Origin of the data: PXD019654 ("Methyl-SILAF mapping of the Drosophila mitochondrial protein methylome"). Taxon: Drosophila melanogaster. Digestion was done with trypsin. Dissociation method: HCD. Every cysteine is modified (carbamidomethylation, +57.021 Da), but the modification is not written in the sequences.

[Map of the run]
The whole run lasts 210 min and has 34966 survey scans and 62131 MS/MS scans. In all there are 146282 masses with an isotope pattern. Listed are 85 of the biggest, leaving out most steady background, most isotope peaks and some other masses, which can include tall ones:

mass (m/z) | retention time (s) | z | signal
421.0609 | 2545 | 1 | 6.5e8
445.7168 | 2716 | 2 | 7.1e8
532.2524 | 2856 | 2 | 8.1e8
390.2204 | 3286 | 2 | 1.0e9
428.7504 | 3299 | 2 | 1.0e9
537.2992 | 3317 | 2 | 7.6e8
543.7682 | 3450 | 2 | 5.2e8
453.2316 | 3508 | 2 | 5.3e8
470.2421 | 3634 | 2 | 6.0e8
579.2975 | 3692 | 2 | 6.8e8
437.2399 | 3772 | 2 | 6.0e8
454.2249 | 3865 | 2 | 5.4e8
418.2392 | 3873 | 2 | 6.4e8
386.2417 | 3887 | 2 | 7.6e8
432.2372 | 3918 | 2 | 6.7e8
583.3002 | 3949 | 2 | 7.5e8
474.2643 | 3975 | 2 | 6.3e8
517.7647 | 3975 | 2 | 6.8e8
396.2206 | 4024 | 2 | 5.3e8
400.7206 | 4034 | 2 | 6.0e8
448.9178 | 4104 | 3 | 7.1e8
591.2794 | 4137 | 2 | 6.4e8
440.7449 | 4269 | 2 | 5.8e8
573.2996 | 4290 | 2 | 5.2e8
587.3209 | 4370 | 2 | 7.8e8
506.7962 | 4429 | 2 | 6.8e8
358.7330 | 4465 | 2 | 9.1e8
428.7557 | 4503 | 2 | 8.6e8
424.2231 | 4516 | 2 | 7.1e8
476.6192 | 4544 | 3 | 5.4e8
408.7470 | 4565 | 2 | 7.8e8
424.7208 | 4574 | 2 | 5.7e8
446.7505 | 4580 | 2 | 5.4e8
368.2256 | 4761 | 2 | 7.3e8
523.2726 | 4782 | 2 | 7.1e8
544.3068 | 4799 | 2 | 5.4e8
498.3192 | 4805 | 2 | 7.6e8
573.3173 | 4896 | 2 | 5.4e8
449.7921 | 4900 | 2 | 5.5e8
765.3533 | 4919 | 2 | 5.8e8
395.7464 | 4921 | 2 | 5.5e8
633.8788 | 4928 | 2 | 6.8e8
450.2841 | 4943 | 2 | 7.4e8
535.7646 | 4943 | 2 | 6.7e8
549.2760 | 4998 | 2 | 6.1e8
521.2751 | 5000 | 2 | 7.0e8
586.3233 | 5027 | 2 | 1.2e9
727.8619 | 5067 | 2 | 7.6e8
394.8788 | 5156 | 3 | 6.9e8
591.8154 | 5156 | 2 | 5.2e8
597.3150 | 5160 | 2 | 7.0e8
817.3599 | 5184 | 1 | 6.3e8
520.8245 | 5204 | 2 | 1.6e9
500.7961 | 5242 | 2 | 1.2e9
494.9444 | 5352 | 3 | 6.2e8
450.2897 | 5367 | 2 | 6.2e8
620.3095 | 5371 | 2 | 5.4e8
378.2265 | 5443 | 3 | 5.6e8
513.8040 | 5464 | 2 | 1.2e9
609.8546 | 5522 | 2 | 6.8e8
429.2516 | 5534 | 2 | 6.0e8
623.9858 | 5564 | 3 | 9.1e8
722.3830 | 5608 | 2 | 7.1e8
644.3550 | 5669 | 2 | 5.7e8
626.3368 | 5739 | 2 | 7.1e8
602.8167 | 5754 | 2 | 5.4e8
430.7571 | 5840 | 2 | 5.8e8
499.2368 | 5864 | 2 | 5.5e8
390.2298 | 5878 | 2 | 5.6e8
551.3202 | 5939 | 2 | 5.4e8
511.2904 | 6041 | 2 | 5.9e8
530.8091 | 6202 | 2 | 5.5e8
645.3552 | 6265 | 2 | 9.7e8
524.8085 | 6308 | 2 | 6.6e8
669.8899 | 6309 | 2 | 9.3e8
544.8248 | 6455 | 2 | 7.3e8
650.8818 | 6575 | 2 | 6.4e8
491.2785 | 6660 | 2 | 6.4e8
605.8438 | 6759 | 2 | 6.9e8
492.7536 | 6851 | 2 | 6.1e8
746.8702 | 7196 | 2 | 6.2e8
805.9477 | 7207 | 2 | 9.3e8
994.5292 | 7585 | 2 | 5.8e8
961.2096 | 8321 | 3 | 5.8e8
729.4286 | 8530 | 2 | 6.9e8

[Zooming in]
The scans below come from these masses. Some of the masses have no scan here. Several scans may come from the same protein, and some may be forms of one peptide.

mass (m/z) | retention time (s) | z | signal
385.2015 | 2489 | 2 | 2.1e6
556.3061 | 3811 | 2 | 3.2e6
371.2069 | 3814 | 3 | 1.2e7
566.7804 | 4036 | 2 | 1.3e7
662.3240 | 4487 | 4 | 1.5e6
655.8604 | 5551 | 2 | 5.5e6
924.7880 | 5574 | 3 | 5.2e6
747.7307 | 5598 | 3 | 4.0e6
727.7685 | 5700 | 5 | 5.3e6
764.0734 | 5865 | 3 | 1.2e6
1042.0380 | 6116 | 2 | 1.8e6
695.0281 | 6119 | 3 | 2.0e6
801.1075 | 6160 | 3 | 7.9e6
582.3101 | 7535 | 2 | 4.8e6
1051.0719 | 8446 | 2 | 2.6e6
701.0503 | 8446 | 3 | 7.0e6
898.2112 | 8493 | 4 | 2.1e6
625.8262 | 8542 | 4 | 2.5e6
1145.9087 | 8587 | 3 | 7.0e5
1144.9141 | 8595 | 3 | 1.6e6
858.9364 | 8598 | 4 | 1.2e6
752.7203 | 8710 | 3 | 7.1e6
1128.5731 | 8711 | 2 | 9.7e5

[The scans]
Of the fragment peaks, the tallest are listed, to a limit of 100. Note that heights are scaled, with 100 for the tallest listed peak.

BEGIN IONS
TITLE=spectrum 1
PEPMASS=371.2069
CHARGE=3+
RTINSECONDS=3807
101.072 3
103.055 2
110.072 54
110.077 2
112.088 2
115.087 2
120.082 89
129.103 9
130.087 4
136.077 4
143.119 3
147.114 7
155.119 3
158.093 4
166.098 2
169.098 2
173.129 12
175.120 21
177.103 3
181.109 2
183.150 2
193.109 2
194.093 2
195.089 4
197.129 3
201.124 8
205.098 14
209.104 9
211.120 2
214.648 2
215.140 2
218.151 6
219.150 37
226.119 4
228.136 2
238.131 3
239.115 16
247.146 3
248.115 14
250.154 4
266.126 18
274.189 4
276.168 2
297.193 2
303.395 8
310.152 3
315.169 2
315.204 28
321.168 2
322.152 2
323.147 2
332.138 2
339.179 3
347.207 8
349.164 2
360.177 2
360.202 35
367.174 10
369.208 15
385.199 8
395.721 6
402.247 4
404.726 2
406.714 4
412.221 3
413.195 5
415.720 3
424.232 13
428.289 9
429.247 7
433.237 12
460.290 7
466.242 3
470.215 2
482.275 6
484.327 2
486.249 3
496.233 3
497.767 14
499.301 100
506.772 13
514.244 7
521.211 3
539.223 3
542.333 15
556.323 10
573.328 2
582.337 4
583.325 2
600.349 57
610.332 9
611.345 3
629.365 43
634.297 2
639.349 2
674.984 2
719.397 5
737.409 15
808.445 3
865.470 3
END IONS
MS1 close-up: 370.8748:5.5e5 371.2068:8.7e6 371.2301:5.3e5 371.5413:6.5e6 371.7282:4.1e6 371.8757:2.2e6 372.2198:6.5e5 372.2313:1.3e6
Best match: VFGAHTPQVR (confident, 99%)
Source protein: beta-ketoacyl-[acyl-carrier-protein] synthase I (CG12170, Q8IGI4)
Assigned peaks:
mz,ion
499.301,y4
120.082,imm. F
600.349,y5
110.072,imm. H
219.150,a2
360.202,y6-H2O(2+)
175.120,y1
266.126,int. GAH
239.115,int. HT
369.208,y6(2+)
737.409,y6
497.767,y9-H2O(2+)
205.098,int. FG
424.232,y8-H2O(2+)
506.772,y9(2+)
433.237,y8(2+)
367.174,int. GAHT
209.104,int. AH
482.275,y4-NH3
395.721,y7-H2O(2+)
413.195,int. FGAH
719.397,y6-H2O
582.337,y5-H2O
402.247,y3
158.093,y1-NH3
226.119,int. PQ
250.154,y4(2+)
274.189,y2
247.146,b2
865.470,y8
808.445,y7
177.103,int. FG-CO
310.152,int. AHT
101.072,imm. Q
181.109,int. AH-CO
211.120,int. HT-CO
276.168,a3
404.726,y7(2+)
228.136,int. QV
112.088,imm. R-NH3
583.325,y5-NH3

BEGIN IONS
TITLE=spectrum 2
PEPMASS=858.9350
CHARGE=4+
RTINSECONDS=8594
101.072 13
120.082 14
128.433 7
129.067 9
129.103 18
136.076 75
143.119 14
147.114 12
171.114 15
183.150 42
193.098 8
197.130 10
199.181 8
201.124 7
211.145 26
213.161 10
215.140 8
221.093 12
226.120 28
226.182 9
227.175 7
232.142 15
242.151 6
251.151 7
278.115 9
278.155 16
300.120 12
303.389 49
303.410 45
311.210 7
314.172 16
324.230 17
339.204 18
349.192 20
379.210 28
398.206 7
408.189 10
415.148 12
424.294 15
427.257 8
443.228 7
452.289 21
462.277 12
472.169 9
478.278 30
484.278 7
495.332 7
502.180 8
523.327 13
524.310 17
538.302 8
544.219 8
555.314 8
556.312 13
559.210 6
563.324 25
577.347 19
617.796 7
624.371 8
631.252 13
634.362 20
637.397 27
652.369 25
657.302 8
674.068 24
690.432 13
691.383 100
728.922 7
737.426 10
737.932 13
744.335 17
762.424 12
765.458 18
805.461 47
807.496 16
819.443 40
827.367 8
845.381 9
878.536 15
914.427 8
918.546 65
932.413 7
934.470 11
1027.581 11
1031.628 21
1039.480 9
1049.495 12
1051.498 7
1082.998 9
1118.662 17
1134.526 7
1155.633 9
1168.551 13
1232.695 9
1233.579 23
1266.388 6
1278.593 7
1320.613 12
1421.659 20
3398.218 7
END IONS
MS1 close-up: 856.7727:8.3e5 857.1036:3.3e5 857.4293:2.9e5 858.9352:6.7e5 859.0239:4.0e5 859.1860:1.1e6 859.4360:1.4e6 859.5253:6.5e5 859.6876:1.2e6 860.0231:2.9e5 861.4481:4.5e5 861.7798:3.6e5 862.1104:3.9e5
Best match: GAPILAEILGYGLSGDAYHITSPSDDGAGATLAMK (confident, 99%)
Source protein: beta-ketoacyl-[acyl-carrier-protein] synthase I (CG12170, Q8IGI4)
Assigned peaks:
mz,ion
691.383,y7
136.076,imm. Y
819.443,y9
226.120,b3
637.397,int. PILAEI
652.369,b7
563.324,y5
1233.579,y13
452.289,b5
1421.659,y15
349.192,y3
634.362,y6
765.458,b8
129.103,y1-H2O
339.204,b4
524.310,int. PILAE
324.230,int. PIL
278.155,y2
314.172,int. LAE
424.294,a5
878.536,b9
523.327,b6
101.072,a2
147.114,y1
762.424,y8
1049.495,y11
300.120,int. PSD
462.277,y4
415.148,int. PSDD
1320.613,y14
934.470,y10
278.115,int. GYG
129.067,b2
1039.480,y21(2+)
1082.998,y22(2+)
472.169,int. PSDDG
624.371,a7
427.257,int. ILAE
311.210,a4
495.332,a6

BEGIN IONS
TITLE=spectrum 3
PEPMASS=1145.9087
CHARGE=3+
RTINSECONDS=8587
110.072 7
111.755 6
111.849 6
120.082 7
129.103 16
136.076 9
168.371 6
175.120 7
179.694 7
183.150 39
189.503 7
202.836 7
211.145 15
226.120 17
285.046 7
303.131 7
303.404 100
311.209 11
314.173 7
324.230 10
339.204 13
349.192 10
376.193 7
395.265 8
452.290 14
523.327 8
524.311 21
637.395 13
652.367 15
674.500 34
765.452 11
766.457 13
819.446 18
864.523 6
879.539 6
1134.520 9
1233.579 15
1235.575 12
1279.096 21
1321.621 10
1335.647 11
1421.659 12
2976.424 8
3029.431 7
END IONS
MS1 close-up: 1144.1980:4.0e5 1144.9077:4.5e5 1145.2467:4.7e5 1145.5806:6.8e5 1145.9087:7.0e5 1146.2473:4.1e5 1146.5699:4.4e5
Best match: GAPILAEILGYGLSGDAYHITSPSDDGAGATLAMK as its M+3 isotope (probable, 90%)
Source protein: beta-ketoacyl-[acyl-carrier-protein] synthase I (CG12170, Q8IGI4)
Assigned peaks:
mz,ion
524.311,int. PILAE
819.446,y9
226.120,b3
129.103,y1-H2O
1233.579,y13
652.367,b7
452.290,b5
339.204,b4
637.395,int. PILAEI
766.457,b8 isotope
1421.659,y15
765.452,b8
311.209,a4
349.192,y3
324.230,int. PIL
136.076,imm. Y
395.265,int. APIL
523.327,b6
314.173,int. LAE
110.072,imm. H

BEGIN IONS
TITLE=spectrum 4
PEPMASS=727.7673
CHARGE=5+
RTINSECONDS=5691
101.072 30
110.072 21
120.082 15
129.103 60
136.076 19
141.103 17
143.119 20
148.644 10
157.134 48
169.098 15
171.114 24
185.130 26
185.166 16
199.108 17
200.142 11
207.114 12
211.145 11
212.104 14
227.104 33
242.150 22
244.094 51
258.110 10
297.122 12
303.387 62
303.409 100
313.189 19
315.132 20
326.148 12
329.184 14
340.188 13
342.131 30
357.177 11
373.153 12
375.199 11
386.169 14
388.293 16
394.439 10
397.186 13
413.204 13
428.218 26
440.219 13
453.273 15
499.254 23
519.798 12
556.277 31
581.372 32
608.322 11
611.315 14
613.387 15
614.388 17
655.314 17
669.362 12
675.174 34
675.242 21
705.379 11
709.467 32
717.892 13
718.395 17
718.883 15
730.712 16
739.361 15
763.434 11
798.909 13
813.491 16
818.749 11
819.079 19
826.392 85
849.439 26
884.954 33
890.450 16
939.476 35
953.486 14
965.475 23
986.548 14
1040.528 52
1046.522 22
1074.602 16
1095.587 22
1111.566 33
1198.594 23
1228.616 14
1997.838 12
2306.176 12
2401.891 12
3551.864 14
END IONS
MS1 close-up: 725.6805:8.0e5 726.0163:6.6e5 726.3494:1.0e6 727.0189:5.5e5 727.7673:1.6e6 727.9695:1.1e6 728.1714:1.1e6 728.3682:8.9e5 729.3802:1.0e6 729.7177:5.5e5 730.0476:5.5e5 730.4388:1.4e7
Best match: AIQDAGIAPEDVTYVN(deam)AHATSTPTGDRIESHAIGR (possible, 50%) / AIQDAGIAPEDVTYVNAHATSTPTGDRIESHAIGR as its M+1 isotope (possible, 40%)
Either deamidation, or the instrument picked a heavier isotope.
Source protein: beta-ketoacyl-[acyl-carrier-protein] synthase I (CG12170, Q8IGI4)
Assigned peaks, taking the likeliest candidate:
mz,ion
244.094,int. DAG
157.134,a2
884.954,y17(2+)
556.277,b6
342.131,int. PED
101.072,imm. Q
185.130,b2
428.218,b4
849.439,y16(2+)
499.254,b5
1046.522,y20(2+)
242.150,int. AGI
110.072,imm. H
315.132,int. QDA
136.076,imm. Y
313.189,b3
819.079,y23(3+)
890.450,y25(3+)
953.486,y18(2+)
397.186,int. HATS
798.909,y15(2+)
519.798,y9(2+)
669.362,b7
357.177,int. IQD

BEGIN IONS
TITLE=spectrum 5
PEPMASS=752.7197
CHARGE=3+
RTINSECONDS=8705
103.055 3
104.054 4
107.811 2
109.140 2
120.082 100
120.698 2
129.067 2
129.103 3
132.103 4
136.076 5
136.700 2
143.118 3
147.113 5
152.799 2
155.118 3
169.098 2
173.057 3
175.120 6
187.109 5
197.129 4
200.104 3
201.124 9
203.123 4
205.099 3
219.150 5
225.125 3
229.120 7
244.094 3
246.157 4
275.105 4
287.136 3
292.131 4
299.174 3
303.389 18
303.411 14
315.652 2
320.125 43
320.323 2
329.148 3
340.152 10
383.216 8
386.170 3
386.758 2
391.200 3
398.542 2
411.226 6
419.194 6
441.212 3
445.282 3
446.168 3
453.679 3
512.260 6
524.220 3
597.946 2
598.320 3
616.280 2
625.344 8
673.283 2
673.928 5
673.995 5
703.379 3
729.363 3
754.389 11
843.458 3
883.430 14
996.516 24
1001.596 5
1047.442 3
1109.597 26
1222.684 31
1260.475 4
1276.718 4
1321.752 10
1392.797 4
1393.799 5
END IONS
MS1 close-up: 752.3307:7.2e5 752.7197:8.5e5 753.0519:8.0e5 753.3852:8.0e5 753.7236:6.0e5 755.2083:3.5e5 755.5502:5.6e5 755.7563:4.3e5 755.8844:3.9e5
Best match: DGFVMGEGAAVLLLEELEHAR (confident, 99%)
Source protein: beta-ketoacyl-[acyl-carrier-protein] synthase I (CG12170, Q8IGI4)
Assigned peaks:
mz,ion
120.082,imm. F
320.125,b3
1222.684,y10
1109.597,y9
996.516,y8
883.430,y7
754.389,y6
1321.752,y11
625.344,y5
383.216,y3
512.260,y4
175.120,y1
419.194,b4
1393.799,y12 isotope
104.054,imm. M
292.131,a3
246.157,y2
1392.797,y12
244.094,int. GEG
299.174,int. GAAV
391.200,a4
329.148,int. EGAA
200.104,int. GAA
205.099,int. GF
173.057,b2
129.067,int. GA

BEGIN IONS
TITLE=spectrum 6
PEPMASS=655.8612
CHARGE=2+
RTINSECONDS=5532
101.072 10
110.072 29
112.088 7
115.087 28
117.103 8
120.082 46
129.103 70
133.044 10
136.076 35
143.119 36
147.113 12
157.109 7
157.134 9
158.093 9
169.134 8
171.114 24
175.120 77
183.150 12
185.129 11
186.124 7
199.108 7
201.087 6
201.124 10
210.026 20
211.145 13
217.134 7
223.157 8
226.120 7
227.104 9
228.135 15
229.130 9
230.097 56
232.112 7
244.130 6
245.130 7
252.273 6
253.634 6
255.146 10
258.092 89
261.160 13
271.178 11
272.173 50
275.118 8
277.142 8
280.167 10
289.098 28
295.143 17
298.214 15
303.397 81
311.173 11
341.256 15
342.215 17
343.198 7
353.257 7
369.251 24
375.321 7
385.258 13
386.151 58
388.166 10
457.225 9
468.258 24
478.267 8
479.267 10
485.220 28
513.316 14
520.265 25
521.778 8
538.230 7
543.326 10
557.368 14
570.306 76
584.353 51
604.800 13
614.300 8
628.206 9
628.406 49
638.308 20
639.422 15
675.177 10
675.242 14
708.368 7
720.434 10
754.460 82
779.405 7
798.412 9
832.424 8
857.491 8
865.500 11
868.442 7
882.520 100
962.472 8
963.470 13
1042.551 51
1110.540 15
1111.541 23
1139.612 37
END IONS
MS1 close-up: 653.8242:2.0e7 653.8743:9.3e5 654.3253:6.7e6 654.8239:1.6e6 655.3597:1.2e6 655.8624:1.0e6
Best match: GLPCQVAAQIPR as its M+1 isotope (confident, 99%)
Source protein: beta-ketoacyl-[acyl-carrier-protein] synthase I (CG12170, Q8IGI4)
Assigned peaks:
mz,ion
882.520,y8
754.460,y7
175.120,y1
570.306,y10(2+)
386.151,int. PCQ
1042.551,y9
584.353,y5
272.173,y2
1139.612,y10
143.119,a2
485.220,int. PCQV
171.114,b2
513.316,y4
385.258,y3
865.500,y8-NH3
388.166,int. CQV
101.072,imm. Q
133.044,imm. C(cam)
255.146,y2-NH3
158.093,y1-NH3
521.778,y9(2+)
157.109,y1-H2O
112.088,imm. R-NH3

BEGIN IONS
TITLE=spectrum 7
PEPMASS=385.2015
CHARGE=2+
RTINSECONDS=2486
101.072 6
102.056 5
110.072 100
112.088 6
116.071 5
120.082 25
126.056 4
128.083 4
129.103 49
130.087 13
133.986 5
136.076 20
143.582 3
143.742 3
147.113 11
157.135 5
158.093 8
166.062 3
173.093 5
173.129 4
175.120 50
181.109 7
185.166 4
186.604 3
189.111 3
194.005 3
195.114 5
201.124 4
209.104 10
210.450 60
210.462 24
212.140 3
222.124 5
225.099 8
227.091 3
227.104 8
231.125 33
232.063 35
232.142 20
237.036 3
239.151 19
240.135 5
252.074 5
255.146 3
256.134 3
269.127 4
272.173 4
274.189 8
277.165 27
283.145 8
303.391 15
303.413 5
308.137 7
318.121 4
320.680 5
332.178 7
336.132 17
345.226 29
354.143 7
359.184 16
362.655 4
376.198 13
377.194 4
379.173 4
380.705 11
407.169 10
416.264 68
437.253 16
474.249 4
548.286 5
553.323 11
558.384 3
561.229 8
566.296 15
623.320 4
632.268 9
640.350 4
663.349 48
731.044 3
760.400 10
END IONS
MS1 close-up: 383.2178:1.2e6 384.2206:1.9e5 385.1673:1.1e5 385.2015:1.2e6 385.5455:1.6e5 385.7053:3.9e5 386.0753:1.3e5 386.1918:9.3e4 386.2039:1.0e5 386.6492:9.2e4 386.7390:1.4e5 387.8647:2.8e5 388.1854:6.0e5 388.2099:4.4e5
Best match: ESHAIGR (confident, 99%)
Source protein: beta-ketoacyl-[acyl-carrier-protein] synthase I (CG12170, Q8IGI4)
Assigned peaks:
mz,ion
110.072,imm. H
416.264,y4
175.120,y1
345.226,y3
277.165,y5(2+)
232.142,y2
336.132,b3-H2O
376.198,precursor-H2O(2+)
553.323,y5
407.169,b4-H2O
158.093,y1-NH3
354.143,b3
112.088,imm. R-NH3
102.056,a1
320.680,y6(2+)
640.350,y6

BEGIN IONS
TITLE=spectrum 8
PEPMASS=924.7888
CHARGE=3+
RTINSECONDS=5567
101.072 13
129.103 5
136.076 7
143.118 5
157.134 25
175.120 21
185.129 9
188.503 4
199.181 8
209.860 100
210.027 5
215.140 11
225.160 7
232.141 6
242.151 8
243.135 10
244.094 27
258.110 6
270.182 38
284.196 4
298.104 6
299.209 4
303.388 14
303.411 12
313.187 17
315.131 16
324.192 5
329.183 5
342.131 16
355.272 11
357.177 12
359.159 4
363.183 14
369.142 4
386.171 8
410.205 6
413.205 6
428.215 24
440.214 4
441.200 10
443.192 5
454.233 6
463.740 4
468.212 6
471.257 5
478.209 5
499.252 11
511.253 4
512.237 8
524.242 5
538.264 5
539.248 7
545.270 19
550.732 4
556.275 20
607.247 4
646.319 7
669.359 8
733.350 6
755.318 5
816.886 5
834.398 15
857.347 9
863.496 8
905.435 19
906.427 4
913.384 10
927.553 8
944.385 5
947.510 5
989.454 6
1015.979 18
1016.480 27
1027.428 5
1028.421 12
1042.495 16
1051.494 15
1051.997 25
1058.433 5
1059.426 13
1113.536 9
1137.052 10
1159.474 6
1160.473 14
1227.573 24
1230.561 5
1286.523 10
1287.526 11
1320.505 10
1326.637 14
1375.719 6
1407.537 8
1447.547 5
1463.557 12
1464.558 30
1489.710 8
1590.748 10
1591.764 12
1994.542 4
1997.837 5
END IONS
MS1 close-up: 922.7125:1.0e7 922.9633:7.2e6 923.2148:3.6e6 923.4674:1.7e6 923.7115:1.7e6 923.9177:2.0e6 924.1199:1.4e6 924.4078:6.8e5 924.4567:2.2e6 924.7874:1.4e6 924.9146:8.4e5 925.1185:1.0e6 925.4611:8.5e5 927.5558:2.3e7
Best match: AIQDAGIAPEDVTYVNAHATSTPTGDR as its M+2 isotope (confident, 99%)
Source protein: beta-ketoacyl-[acyl-carrier-protein] synthase I (CG12170, Q8IGI4)
Assigned peaks:
mz,ion
1016.480,y19(2+) isotope
244.094,int. DAG
1051.997,y20(2+) isotope
157.134,a2
428.215,b4
1227.573,y12
175.120,y1
556.275,b6
545.270,y5
905.435,y9
1015.979,y19(2+)
313.187,b3
315.131,int. QDA
342.131,int. PED
1042.495,y10
834.398,y8
1051.494,y20(2+)
1326.637,y13
101.072,imm. Q
357.177,int. IQD
1591.764,y15 isotope
499.252,b5
441.200,int. PEDV
1590.748,y15
1113.536,y11
185.129,b2
242.151,int. AGI
669.359,b7
1489.710,y14
136.076,imm. Y
646.319,y6
539.248,b6-NH3
410.205,b4-H2O
733.350,y7
538.264,b6-H2O
471.257,a5

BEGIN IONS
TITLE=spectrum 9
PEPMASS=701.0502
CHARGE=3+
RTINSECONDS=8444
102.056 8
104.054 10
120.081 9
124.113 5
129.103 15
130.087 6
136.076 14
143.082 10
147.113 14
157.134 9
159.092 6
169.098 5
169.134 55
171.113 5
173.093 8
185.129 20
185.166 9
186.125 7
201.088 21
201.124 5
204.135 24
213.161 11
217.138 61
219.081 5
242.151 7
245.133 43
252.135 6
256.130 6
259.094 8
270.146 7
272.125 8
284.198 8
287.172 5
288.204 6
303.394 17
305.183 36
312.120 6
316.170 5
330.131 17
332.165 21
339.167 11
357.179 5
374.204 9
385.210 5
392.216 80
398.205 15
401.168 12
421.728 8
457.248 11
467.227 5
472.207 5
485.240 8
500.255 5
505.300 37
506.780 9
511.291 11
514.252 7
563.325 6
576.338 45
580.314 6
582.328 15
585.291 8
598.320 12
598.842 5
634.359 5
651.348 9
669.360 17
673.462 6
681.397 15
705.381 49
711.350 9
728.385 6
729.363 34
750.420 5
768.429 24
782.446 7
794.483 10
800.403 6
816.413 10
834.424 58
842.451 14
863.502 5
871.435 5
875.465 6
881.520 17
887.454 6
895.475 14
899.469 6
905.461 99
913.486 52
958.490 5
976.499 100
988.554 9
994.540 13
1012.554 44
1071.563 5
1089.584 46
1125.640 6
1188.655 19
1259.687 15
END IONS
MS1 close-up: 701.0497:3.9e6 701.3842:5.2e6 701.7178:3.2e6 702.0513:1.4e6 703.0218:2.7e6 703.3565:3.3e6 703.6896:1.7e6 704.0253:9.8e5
Best match: LMSPATQLAVLAAEEALSTGK (confident, 99%)
Source protein: beta-ketoacyl-[acyl-carrier-protein] synthase I (CG12170, Q8IGI4)
Assigned peaks:
mz,ion
976.499,y10
905.461,y9
392.216,y4
217.138,a2
834.424,y8
913.486,b9
705.381,y7
1089.584,y11
576.338,y6
1012.554,b10
245.133,b2
505.300,y5
305.183,y3
729.363,b7
204.135,y2
201.088,int. AE
332.165,b3
185.129,int. LA
1188.655,y12
330.131,int. AEE
129.103,y1-H2O
582.328,int. PATQLA
1259.687,y13
398.205,int. PATQ
147.113,y1
842.451,b8
895.475,b9-H2O
401.168,int. AAEE
511.291,int. PATQL
213.161,int. VL
104.054,imm. M
816.413,y8-H2O
143.082,int. AA
711.350,b7-H2O
185.166,int. VL-CO
157.134,int. LA-CO
374.204,y4-H2O
102.056,imm. E
272.125,int. AAE
259.094,int. EE
173.093,int. AT
284.198,int. LAV
186.125,y2-H2O
242.151,int. QL
270.146,int. PAT
256.130,int. SPA
887.454,y9-H2O
1125.640,b11
252.135,int. PAT-H2O
312.120,int. AEE-H2O
130.087,y1-NH3
169.098,int. PA
201.124,int. LS
219.081,int. MS
958.490,y10-H2O
385.210,int. LAAE
287.172,y3-H2O
171.113,int. AV
1071.563,y11-H2O
500.255,b5
357.179,int. SPAT

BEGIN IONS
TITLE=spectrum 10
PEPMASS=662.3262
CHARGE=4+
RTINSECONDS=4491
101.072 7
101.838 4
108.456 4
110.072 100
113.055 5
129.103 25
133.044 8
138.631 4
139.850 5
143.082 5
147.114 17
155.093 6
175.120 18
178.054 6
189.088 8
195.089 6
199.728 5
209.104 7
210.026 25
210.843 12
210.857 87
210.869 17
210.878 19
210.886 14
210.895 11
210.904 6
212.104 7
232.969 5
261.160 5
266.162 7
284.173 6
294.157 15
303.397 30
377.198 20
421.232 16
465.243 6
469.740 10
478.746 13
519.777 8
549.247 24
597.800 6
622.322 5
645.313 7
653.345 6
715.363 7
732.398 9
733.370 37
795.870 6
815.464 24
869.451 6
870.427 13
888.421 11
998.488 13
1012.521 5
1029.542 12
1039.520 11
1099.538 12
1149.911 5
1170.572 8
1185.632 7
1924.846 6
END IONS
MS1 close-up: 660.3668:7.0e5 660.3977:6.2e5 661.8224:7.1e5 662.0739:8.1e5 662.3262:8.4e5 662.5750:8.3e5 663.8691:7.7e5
Best match: HGLRGPNHSVSTACATGAHALGDAMR as its M+2 isotope (confident, 99%)
Source protein: beta-ketoacyl-[acyl-carrier-protein] synthase I (CG12170, Q8IGI4)
Assigned peaks:
mz,ion
110.072,imm. H
733.370,y7
549.247,y5
377.198,y3
175.120,y1
998.488,y10
870.427,y8
478.746,b9(2+)
1099.538,y11
888.421,y18(2+)
1039.520,b21-H2O(2+)
469.740,b9-H2O(2+)
732.398,b7
1170.572,y12
189.088,int. ST
133.044,imm. C(cam)
212.104,int. PN
715.363,b7-NH3
209.104,int. AH
869.451,b8
195.089,b2
622.322,b12(2+)

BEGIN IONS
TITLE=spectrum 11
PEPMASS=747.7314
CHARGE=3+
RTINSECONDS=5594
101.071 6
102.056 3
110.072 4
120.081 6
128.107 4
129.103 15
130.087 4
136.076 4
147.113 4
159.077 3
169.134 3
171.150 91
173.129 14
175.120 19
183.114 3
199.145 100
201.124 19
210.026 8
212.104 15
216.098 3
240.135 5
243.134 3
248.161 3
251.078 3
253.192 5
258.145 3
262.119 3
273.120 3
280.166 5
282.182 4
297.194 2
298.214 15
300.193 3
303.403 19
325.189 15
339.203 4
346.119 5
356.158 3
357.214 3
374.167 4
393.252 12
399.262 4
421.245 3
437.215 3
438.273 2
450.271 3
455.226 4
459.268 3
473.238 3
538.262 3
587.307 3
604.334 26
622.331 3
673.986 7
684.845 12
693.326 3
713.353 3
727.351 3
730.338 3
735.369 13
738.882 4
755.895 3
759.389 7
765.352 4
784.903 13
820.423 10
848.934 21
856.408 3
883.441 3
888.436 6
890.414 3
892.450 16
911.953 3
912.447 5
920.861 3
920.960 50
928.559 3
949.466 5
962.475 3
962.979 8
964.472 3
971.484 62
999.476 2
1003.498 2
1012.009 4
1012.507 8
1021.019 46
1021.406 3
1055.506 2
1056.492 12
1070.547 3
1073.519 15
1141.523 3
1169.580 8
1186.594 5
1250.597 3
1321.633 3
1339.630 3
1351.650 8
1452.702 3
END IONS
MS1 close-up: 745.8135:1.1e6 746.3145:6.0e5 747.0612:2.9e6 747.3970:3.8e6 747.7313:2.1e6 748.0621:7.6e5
Best match: VVVTGSGAVTPLGNNGPDSWRR as its M+2 isotope (confident, 99%)
Source protein: beta-ketoacyl-[acyl-carrier-protein] synthase I (CG12170, Q8IGI4)
Assigned peaks:
mz,ion
199.145,b2
171.150,a2
971.484,y19(2+)
920.960,y18(2+)
1021.019,y20(2+)
604.334,y4
848.934,y16(2+)
201.124,int. VT
175.120,y1
892.450,y17(2+)
298.214,b3
173.129,int. VT-CO
784.903,y14(2+)
735.369,y13(2+)
684.845,y12(2+)
820.423,y15(2+)
962.979,y19-NH3(2+)
1012.507,y20-NH3(2+)
1351.650,y12-NH3
240.135,int. VTG-H2O
912.447,y18-NH3(2+)
399.262,b4
1012.009,y20-H2O(2+)
282.182,int. VVT-H2O
962.475,y19-H2O(2+)
1141.523,y10-NH3
258.145,int. VTG
357.214,int. VVTG
159.077,int. TG
1070.547,y21(2+)
300.193,int. VVT
587.307,y4-NH3
883.441,y17-H2O(2+)
273.120,int. GSGA
183.114,int. VT-H2O
856.408,y7-NH3
911.953,y18-H2O(2+)
1452.702,y13-NH3
216.098,int. SGA
438.273,b5-H2O

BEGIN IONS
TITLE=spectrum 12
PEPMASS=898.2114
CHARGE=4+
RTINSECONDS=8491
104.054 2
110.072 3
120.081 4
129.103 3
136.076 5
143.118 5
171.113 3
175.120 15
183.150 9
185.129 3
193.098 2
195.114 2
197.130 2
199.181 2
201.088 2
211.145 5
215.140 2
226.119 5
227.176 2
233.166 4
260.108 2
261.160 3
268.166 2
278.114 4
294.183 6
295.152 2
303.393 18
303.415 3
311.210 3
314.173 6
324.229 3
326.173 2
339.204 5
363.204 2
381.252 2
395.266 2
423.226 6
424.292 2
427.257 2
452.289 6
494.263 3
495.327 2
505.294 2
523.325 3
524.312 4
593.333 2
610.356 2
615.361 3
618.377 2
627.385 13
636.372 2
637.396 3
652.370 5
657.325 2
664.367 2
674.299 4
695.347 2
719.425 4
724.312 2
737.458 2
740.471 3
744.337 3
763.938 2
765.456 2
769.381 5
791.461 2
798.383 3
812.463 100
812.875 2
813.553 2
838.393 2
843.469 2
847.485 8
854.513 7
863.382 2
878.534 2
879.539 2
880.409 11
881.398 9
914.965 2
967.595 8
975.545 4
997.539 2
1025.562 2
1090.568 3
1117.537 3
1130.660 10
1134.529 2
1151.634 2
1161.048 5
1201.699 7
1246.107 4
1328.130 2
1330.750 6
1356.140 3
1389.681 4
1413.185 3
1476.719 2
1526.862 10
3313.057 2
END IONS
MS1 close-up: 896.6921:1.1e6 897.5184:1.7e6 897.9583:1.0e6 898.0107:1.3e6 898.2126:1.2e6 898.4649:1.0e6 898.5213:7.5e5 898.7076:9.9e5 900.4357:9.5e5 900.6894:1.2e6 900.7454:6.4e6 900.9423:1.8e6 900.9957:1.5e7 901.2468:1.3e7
Best match: GAPILAEILGYGLSGDAYHITSPSDDGAGATLAMKR as its M+1 isotope (confident, 99%)
Source protein: beta-ketoacyl-[acyl-carrier-protein] synthase I (CG12170, Q8IGI4)
Assigned peaks:
mz,ion
175.120,y1
847.485,y8
314.173,int. LAE
452.289,b5
136.076,imm. Y
1161.048,y23(2+)
339.204,b4
226.119,b3
652.370,b7
524.312,int. PILAE
975.545,y10
719.425,y6
278.114,int. GYG
1246.107,y25(2+)
1389.681,y14
324.229,int. PIL
523.325,b6
1356.140,y27(2+)
1090.568,y11
637.396,int. PILAEI
311.210,a4
110.072,imm. H
1117.537,y22(2+)
765.456,b8
695.347,y14(2+)
879.539,b9 isotope
505.294,y4
427.257,int. ILAE
1476.719,y15
424.292,a5
737.458,a8
878.534,b9
104.054,imm. M
395.266,int. APIL
495.327,a6
618.377,y5

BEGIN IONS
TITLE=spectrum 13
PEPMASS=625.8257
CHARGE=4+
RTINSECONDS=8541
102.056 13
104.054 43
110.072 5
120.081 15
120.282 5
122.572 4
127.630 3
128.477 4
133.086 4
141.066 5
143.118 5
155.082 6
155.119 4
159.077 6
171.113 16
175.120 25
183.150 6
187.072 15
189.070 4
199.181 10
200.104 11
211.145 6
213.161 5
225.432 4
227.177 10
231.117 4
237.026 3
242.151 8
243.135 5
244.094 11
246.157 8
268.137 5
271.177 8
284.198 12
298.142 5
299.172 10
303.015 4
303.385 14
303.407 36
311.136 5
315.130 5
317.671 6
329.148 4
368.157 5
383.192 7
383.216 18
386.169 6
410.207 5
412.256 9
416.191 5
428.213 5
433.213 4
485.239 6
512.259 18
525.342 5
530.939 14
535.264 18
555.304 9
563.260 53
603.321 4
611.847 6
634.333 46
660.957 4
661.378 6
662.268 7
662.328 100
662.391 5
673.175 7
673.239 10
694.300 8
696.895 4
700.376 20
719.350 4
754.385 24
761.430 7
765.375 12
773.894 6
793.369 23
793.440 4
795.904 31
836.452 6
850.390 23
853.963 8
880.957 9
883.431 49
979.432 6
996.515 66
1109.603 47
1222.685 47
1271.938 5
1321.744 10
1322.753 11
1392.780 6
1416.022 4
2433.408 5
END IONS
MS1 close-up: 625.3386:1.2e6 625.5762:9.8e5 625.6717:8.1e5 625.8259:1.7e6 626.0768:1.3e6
Best match: SRDGFVMGEGAAVLLLEELEHAR as its M+1 isotope (confident, 99%)
Source protein: beta-ketoacyl-[acyl-carrier-protein] synthase I (CG12170, Q8IGI4)
Assigned peaks:
mz,ion
662.328,b6
996.515,y8
563.260,b5
883.431,y7
1109.603,y9
1222.685,y10
634.333,a6
104.054,imm. M
175.120,y1
754.385,y6
793.369,b7
850.390,b8
383.216,y3
535.264,a5
512.259,y4
171.113,int. AV
187.072,int. GE
120.081,imm. F
102.056,imm. E
765.375,a7
284.198,int. AVL
200.104,int. GAA
244.094,int. GEG
1322.753,y11 isotope
1321.744,y11
227.177,int. LL
199.181,int. LL-CO
299.172,int. GAAV
555.304,y9(2+)
246.157,y2
853.963,y16(2+)
242.151,int. AAV
979.432,b9
611.847,y10(2+)
159.077,int. GE-CO
1392.780,y12
661.378,y11(2+)
143.118,int. AV-CO
110.072,imm. H
243.135,int. LE
213.161,int. VL
416.191,b4
315.130,int. GEGA
189.070,int. MG
696.895,y12(2+)
433.213,y7-H2O(2+)
231.117,int. VM
329.148,int. EGAA
122.572,b2(2+)

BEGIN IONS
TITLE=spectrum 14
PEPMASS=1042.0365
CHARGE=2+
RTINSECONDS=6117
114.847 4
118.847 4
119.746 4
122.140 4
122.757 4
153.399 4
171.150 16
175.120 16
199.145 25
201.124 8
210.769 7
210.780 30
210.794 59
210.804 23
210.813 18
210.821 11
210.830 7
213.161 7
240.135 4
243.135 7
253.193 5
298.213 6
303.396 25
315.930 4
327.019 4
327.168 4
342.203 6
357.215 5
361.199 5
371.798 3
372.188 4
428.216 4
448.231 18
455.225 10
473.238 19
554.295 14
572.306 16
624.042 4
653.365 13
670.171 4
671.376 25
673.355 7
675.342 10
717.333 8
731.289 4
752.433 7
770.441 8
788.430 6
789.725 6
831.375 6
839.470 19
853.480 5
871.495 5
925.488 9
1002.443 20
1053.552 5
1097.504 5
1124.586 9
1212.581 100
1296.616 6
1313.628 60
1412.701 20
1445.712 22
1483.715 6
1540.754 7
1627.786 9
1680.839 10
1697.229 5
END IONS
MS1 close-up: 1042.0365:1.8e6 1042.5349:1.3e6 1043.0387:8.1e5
Best match: VVVTGSGAVTPLGNNGPDSWR (confident, 99%)
Source protein: beta-ketoacyl-[acyl-carrier-protein] synthase I (CG12170, Q8IGI4)
Assigned peaks:
mz,ion
1212.581,y11
1313.628,y12
199.145,b2
671.376,b8
1412.701,y13
1002.443,y9
448.231,y3
171.150,a2
175.120,y1
653.365,b8-H2O
1627.786,y16
717.333,y6
201.124,int. VT
770.441,b9
1540.754,y15
752.433,b9-H2O
831.375,y7
298.213,b3
853.480,b10-H2O
361.199,y2
871.495,b10
357.215,int. VVTG

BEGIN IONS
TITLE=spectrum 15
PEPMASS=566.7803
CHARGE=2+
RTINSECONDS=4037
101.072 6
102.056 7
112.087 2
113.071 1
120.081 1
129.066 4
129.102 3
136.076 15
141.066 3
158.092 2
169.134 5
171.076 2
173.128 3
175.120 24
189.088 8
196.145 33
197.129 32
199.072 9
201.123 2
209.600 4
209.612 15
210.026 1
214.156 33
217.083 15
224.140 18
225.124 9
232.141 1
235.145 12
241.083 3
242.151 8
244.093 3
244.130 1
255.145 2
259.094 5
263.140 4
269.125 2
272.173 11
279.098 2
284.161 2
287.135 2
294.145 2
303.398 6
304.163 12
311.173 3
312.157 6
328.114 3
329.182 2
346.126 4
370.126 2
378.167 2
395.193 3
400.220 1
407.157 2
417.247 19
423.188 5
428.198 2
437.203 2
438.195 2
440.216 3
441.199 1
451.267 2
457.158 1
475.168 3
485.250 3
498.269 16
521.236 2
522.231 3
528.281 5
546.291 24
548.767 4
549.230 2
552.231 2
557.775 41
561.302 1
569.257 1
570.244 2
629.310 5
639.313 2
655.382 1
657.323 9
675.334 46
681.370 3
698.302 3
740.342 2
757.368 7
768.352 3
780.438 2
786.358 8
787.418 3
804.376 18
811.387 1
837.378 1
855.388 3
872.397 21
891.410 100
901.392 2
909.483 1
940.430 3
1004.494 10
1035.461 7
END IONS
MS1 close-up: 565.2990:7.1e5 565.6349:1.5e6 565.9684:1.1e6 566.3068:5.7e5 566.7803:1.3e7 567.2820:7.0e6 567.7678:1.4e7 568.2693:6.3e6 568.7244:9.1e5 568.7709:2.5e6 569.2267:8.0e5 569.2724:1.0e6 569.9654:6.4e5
Best match: QLSEEELER (confident, 99%)
Source protein: beta-ketoacyl-[acyl-carrier-protein] synthase I (CG12170, Q8IGI4)
Assigned peaks:
mz,ion
891.410,y7
675.334,y5
557.775,precursor-H2O(2+)
214.156,a2
175.120,y1
546.291,y4
417.247,y3
224.140,b2-H2O
804.376,y6
217.083,int. SE
304.163,y2
1004.494,y8
199.072,int. SE-H2O
225.124,b2-NH3
657.323,y5-H2O
242.151,b2
189.088,int. SE-CO
102.056,imm. E
312.157,b3-NH3
101.072,a1
528.281,y4-H2O
259.094,int. EE
346.126,int. SEE
311.173,b3-H2O
698.302,b6-H2O
241.083,int. EE-H2O
328.114,int. SEE-H2O
440.216,b4-H2O
173.128,int. LS-CO
475.168,int. SEEE
940.430,b8-H2O
329.182,b3
201.123,int. LS
570.244,b5-NH3
158.092,y1-NH3
112.087,imm. R-NH3
287.135,y2-NH3
437.203,y7-H2O(2+)
569.257,b5-H2O
441.199,b4-NH3
811.387,b7-H2O
400.220,y3-NH3

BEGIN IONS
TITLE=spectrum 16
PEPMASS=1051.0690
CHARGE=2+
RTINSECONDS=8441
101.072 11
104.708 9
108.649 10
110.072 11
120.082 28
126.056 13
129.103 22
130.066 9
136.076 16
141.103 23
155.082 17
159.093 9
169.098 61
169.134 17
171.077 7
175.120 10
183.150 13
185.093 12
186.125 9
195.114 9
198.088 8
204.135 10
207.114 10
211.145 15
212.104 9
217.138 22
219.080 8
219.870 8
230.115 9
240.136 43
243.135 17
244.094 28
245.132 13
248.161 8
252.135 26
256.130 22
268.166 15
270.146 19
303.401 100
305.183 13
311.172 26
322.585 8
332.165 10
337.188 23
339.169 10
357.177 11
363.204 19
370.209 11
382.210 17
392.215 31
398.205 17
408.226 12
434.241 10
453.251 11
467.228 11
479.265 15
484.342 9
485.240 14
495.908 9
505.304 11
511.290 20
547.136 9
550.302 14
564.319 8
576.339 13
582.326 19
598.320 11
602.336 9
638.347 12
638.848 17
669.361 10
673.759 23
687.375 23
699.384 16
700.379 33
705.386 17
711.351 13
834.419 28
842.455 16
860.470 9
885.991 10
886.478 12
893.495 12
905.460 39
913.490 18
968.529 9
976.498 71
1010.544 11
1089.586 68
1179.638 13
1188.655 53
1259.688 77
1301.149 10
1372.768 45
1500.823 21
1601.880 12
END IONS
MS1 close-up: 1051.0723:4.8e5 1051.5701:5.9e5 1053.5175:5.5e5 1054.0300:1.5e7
Same neutral mass as scan 9, at another charge and at about the same time. The peaks in common include that scan's y6, y7, y8, y9, y10, y11, y12 and y13.
Best match: LMSPATQLAVLAAEEALSTGK (confident, 99%)
Source protein: beta-ketoacyl-[acyl-carrier-protein] synthase I (CG12170, Q8IGI4)
Assigned peaks:
mz,ion
1259.688,y13
976.498,y10
1089.586,y11
1188.655,y12
1372.768,y14
905.460,y9
392.215,y4
834.419,y8
252.135,int. PAT-H2O
687.375,y7-H2O
129.103,y1-H2O
256.130,int. SPA
217.138,a2
1500.823,y15
511.290,int. PATQL
270.146,int. PAT
582.326,int. PATQLA
913.490,b9
705.386,y7
398.205,int. PATQ
842.455,b8
711.351,b7-H2O
305.183,y3
245.132,b2
1179.638,b12-NH3
576.339,y6
1601.880,y16
357.177,int. SPAT
505.304,y5
101.072,imm. Q
204.135,y2
332.165,b3
186.125,y2-H2O

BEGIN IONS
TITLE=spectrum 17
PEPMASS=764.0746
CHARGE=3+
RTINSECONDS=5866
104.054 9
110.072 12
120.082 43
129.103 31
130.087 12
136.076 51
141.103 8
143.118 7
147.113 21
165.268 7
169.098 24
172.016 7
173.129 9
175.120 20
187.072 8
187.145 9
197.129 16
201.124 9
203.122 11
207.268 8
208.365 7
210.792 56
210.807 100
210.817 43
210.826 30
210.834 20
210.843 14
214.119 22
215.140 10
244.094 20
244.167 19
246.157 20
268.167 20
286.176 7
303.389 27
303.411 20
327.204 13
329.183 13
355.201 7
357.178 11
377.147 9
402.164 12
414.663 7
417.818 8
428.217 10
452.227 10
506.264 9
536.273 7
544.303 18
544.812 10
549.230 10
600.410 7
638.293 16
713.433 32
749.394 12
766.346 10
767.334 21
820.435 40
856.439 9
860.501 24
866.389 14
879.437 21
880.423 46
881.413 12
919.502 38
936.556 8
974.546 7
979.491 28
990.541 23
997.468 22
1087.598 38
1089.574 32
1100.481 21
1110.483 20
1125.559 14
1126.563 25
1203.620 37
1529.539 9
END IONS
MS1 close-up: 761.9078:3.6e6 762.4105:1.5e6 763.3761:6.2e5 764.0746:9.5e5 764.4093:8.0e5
Best match: LRALSTAFNDNPAVASRPFDK (confident, 99%)
Source protein: beta-ketoacyl-[acyl-carrier-protein] synthase I (CG12170, Q8IGI4)
Assigned peaks:
mz,ion
120.082,imm. F
820.435,y7
919.502,y8
1087.598,y10
1203.620,b11
1089.574,b10
713.433,b7
129.103,y1-H2O
860.501,b8
990.541,y9
147.113,y1
268.167,int. PAV
544.303,y10(2+)
329.183,int. AVAS
130.087,y1-NH3
749.394,y6
377.147,int. FND
506.264,y4
974.546,b9

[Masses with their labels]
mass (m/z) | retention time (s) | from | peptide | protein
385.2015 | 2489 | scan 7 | ESHAIGR | beta-ketoacyl-[acyl-carrier-protein] synthase I (Q8IGI4)
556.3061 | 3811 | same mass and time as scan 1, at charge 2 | VFGAHTPQVR | beta-ketoacyl-[acyl-carrier-protein] synthase I (Q8IGI4)
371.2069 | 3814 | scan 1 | VFGAHTPQVR | beta-ketoacyl-[acyl-carrier-protein] synthase I (Q8IGI4)
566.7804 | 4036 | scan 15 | QLSEEELER | beta-ketoacyl-[acyl-carrier-protein] synthase I (Q8IGI4)
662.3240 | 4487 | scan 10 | HGLRGPNHSVSTACATGAHALGDAMR as its M+2 isotope | beta-ketoacyl-[acyl-carrier-protein] synthase I (Q8IGI4)
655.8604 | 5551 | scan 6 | GLPCQVAAQIPR as its M+1 isotope | beta-ketoacyl-[acyl-carrier-protein] synthase I (Q8IGI4)
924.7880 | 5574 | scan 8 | AIQDAGIAPEDVTYVNAHATSTPTGDR as its M+2 isotope | beta-ketoacyl-[acyl-carrier-protein] synthase I (Q8IGI4)
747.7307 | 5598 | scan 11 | VVVTGSGAVTPLGNNGPDSWRR as its M+2 isotope | beta-ketoacyl-[acyl-carrier-protein] synthase I (Q8IGI4)
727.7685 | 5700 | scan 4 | AIQDAGIAPEDVTYVN(deam)AHATSTPTGDRIESHAIGR (uncertain) | beta-ketoacyl-[acyl-carrier-protein] synthase I (Q8IGI4)
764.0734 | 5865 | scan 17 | LRALSTAFNDNPAVASRPFDK | beta-ketoacyl-[acyl-carrier-protein] synthase I (Q8IGI4)
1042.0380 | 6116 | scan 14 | VVVTGSGAVTPLGNNGPDSWR | beta-ketoacyl-[acyl-carrier-protein] synthase I (Q8IGI4)
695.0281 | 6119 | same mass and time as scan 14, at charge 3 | VVVTGSGAVTPLGNNGPDSWR | beta-ketoacyl-[acyl-carrier-protein] synthase I (Q8IGI4)
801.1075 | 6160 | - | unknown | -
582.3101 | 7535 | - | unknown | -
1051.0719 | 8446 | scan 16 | LMSPATQLAVLAAEEALSTGK | beta-ketoacyl-[acyl-carrier-protein] synthase I (Q8IGI4)
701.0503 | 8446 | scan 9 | LMSPATQLAVLAAEEALSTGK | beta-ketoacyl-[acyl-carrier-protein] synthase I (Q8IGI4)
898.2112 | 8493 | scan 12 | GAPILAEILGYGLSGDAYHITSPSDDGAGATLAMKR as its M+1 isotope | beta-ketoacyl-[acyl-carrier-protein] synthase I (Q8IGI4)
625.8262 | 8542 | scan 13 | SRDGFVMGEGAAVLLLEELEHAR as its M+1 isotope | beta-ketoacyl-[acyl-carrier-protein] synthase I (Q8IGI4)
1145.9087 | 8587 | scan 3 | GAPILAEILGYGLSGDAYHITSPSDDGAGATLAMK as its M+3 isotope | beta-ketoacyl-[acyl-carrier-protein] synthase I (Q8IGI4)
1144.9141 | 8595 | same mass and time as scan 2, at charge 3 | GAPILAEILGYGLSGDAYHITSPSDDGAGATLAMK | beta-ketoacyl-[acyl-carrier-protein] synthase I (Q8IGI4)
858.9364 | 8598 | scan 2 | GAPILAEILGYGLSGDAYHITSPSDDGAGATLAMK | beta-ketoacyl-[acyl-carrier-protein] synthase I (Q8IGI4)
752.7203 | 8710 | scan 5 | DGFVMGEGAAVLLLEELEHAR | beta-ketoacyl-[acyl-carrier-protein] synthase I (Q8IGI4)
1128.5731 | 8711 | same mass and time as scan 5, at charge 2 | DGFVMGEGAAVLLLEELEHAR | beta-ketoacyl-[acyl-carrier-protein] synthase I (Q8IGI4)

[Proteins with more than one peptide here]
- Scans 1, 2, 3, 4, 5, 6, 7, 8, 9, 10, 11, 12, 13, 14, 15, 16 and 17: 15 peptides of beta-ketoacyl-[acyl-carrier-protein] synthase I (CG12170, Q8IGI4). These scans cover residues 35-56, 73-84, 100-120, 125-133, 183-208, 238-281 and 284-364 of its 447 residues.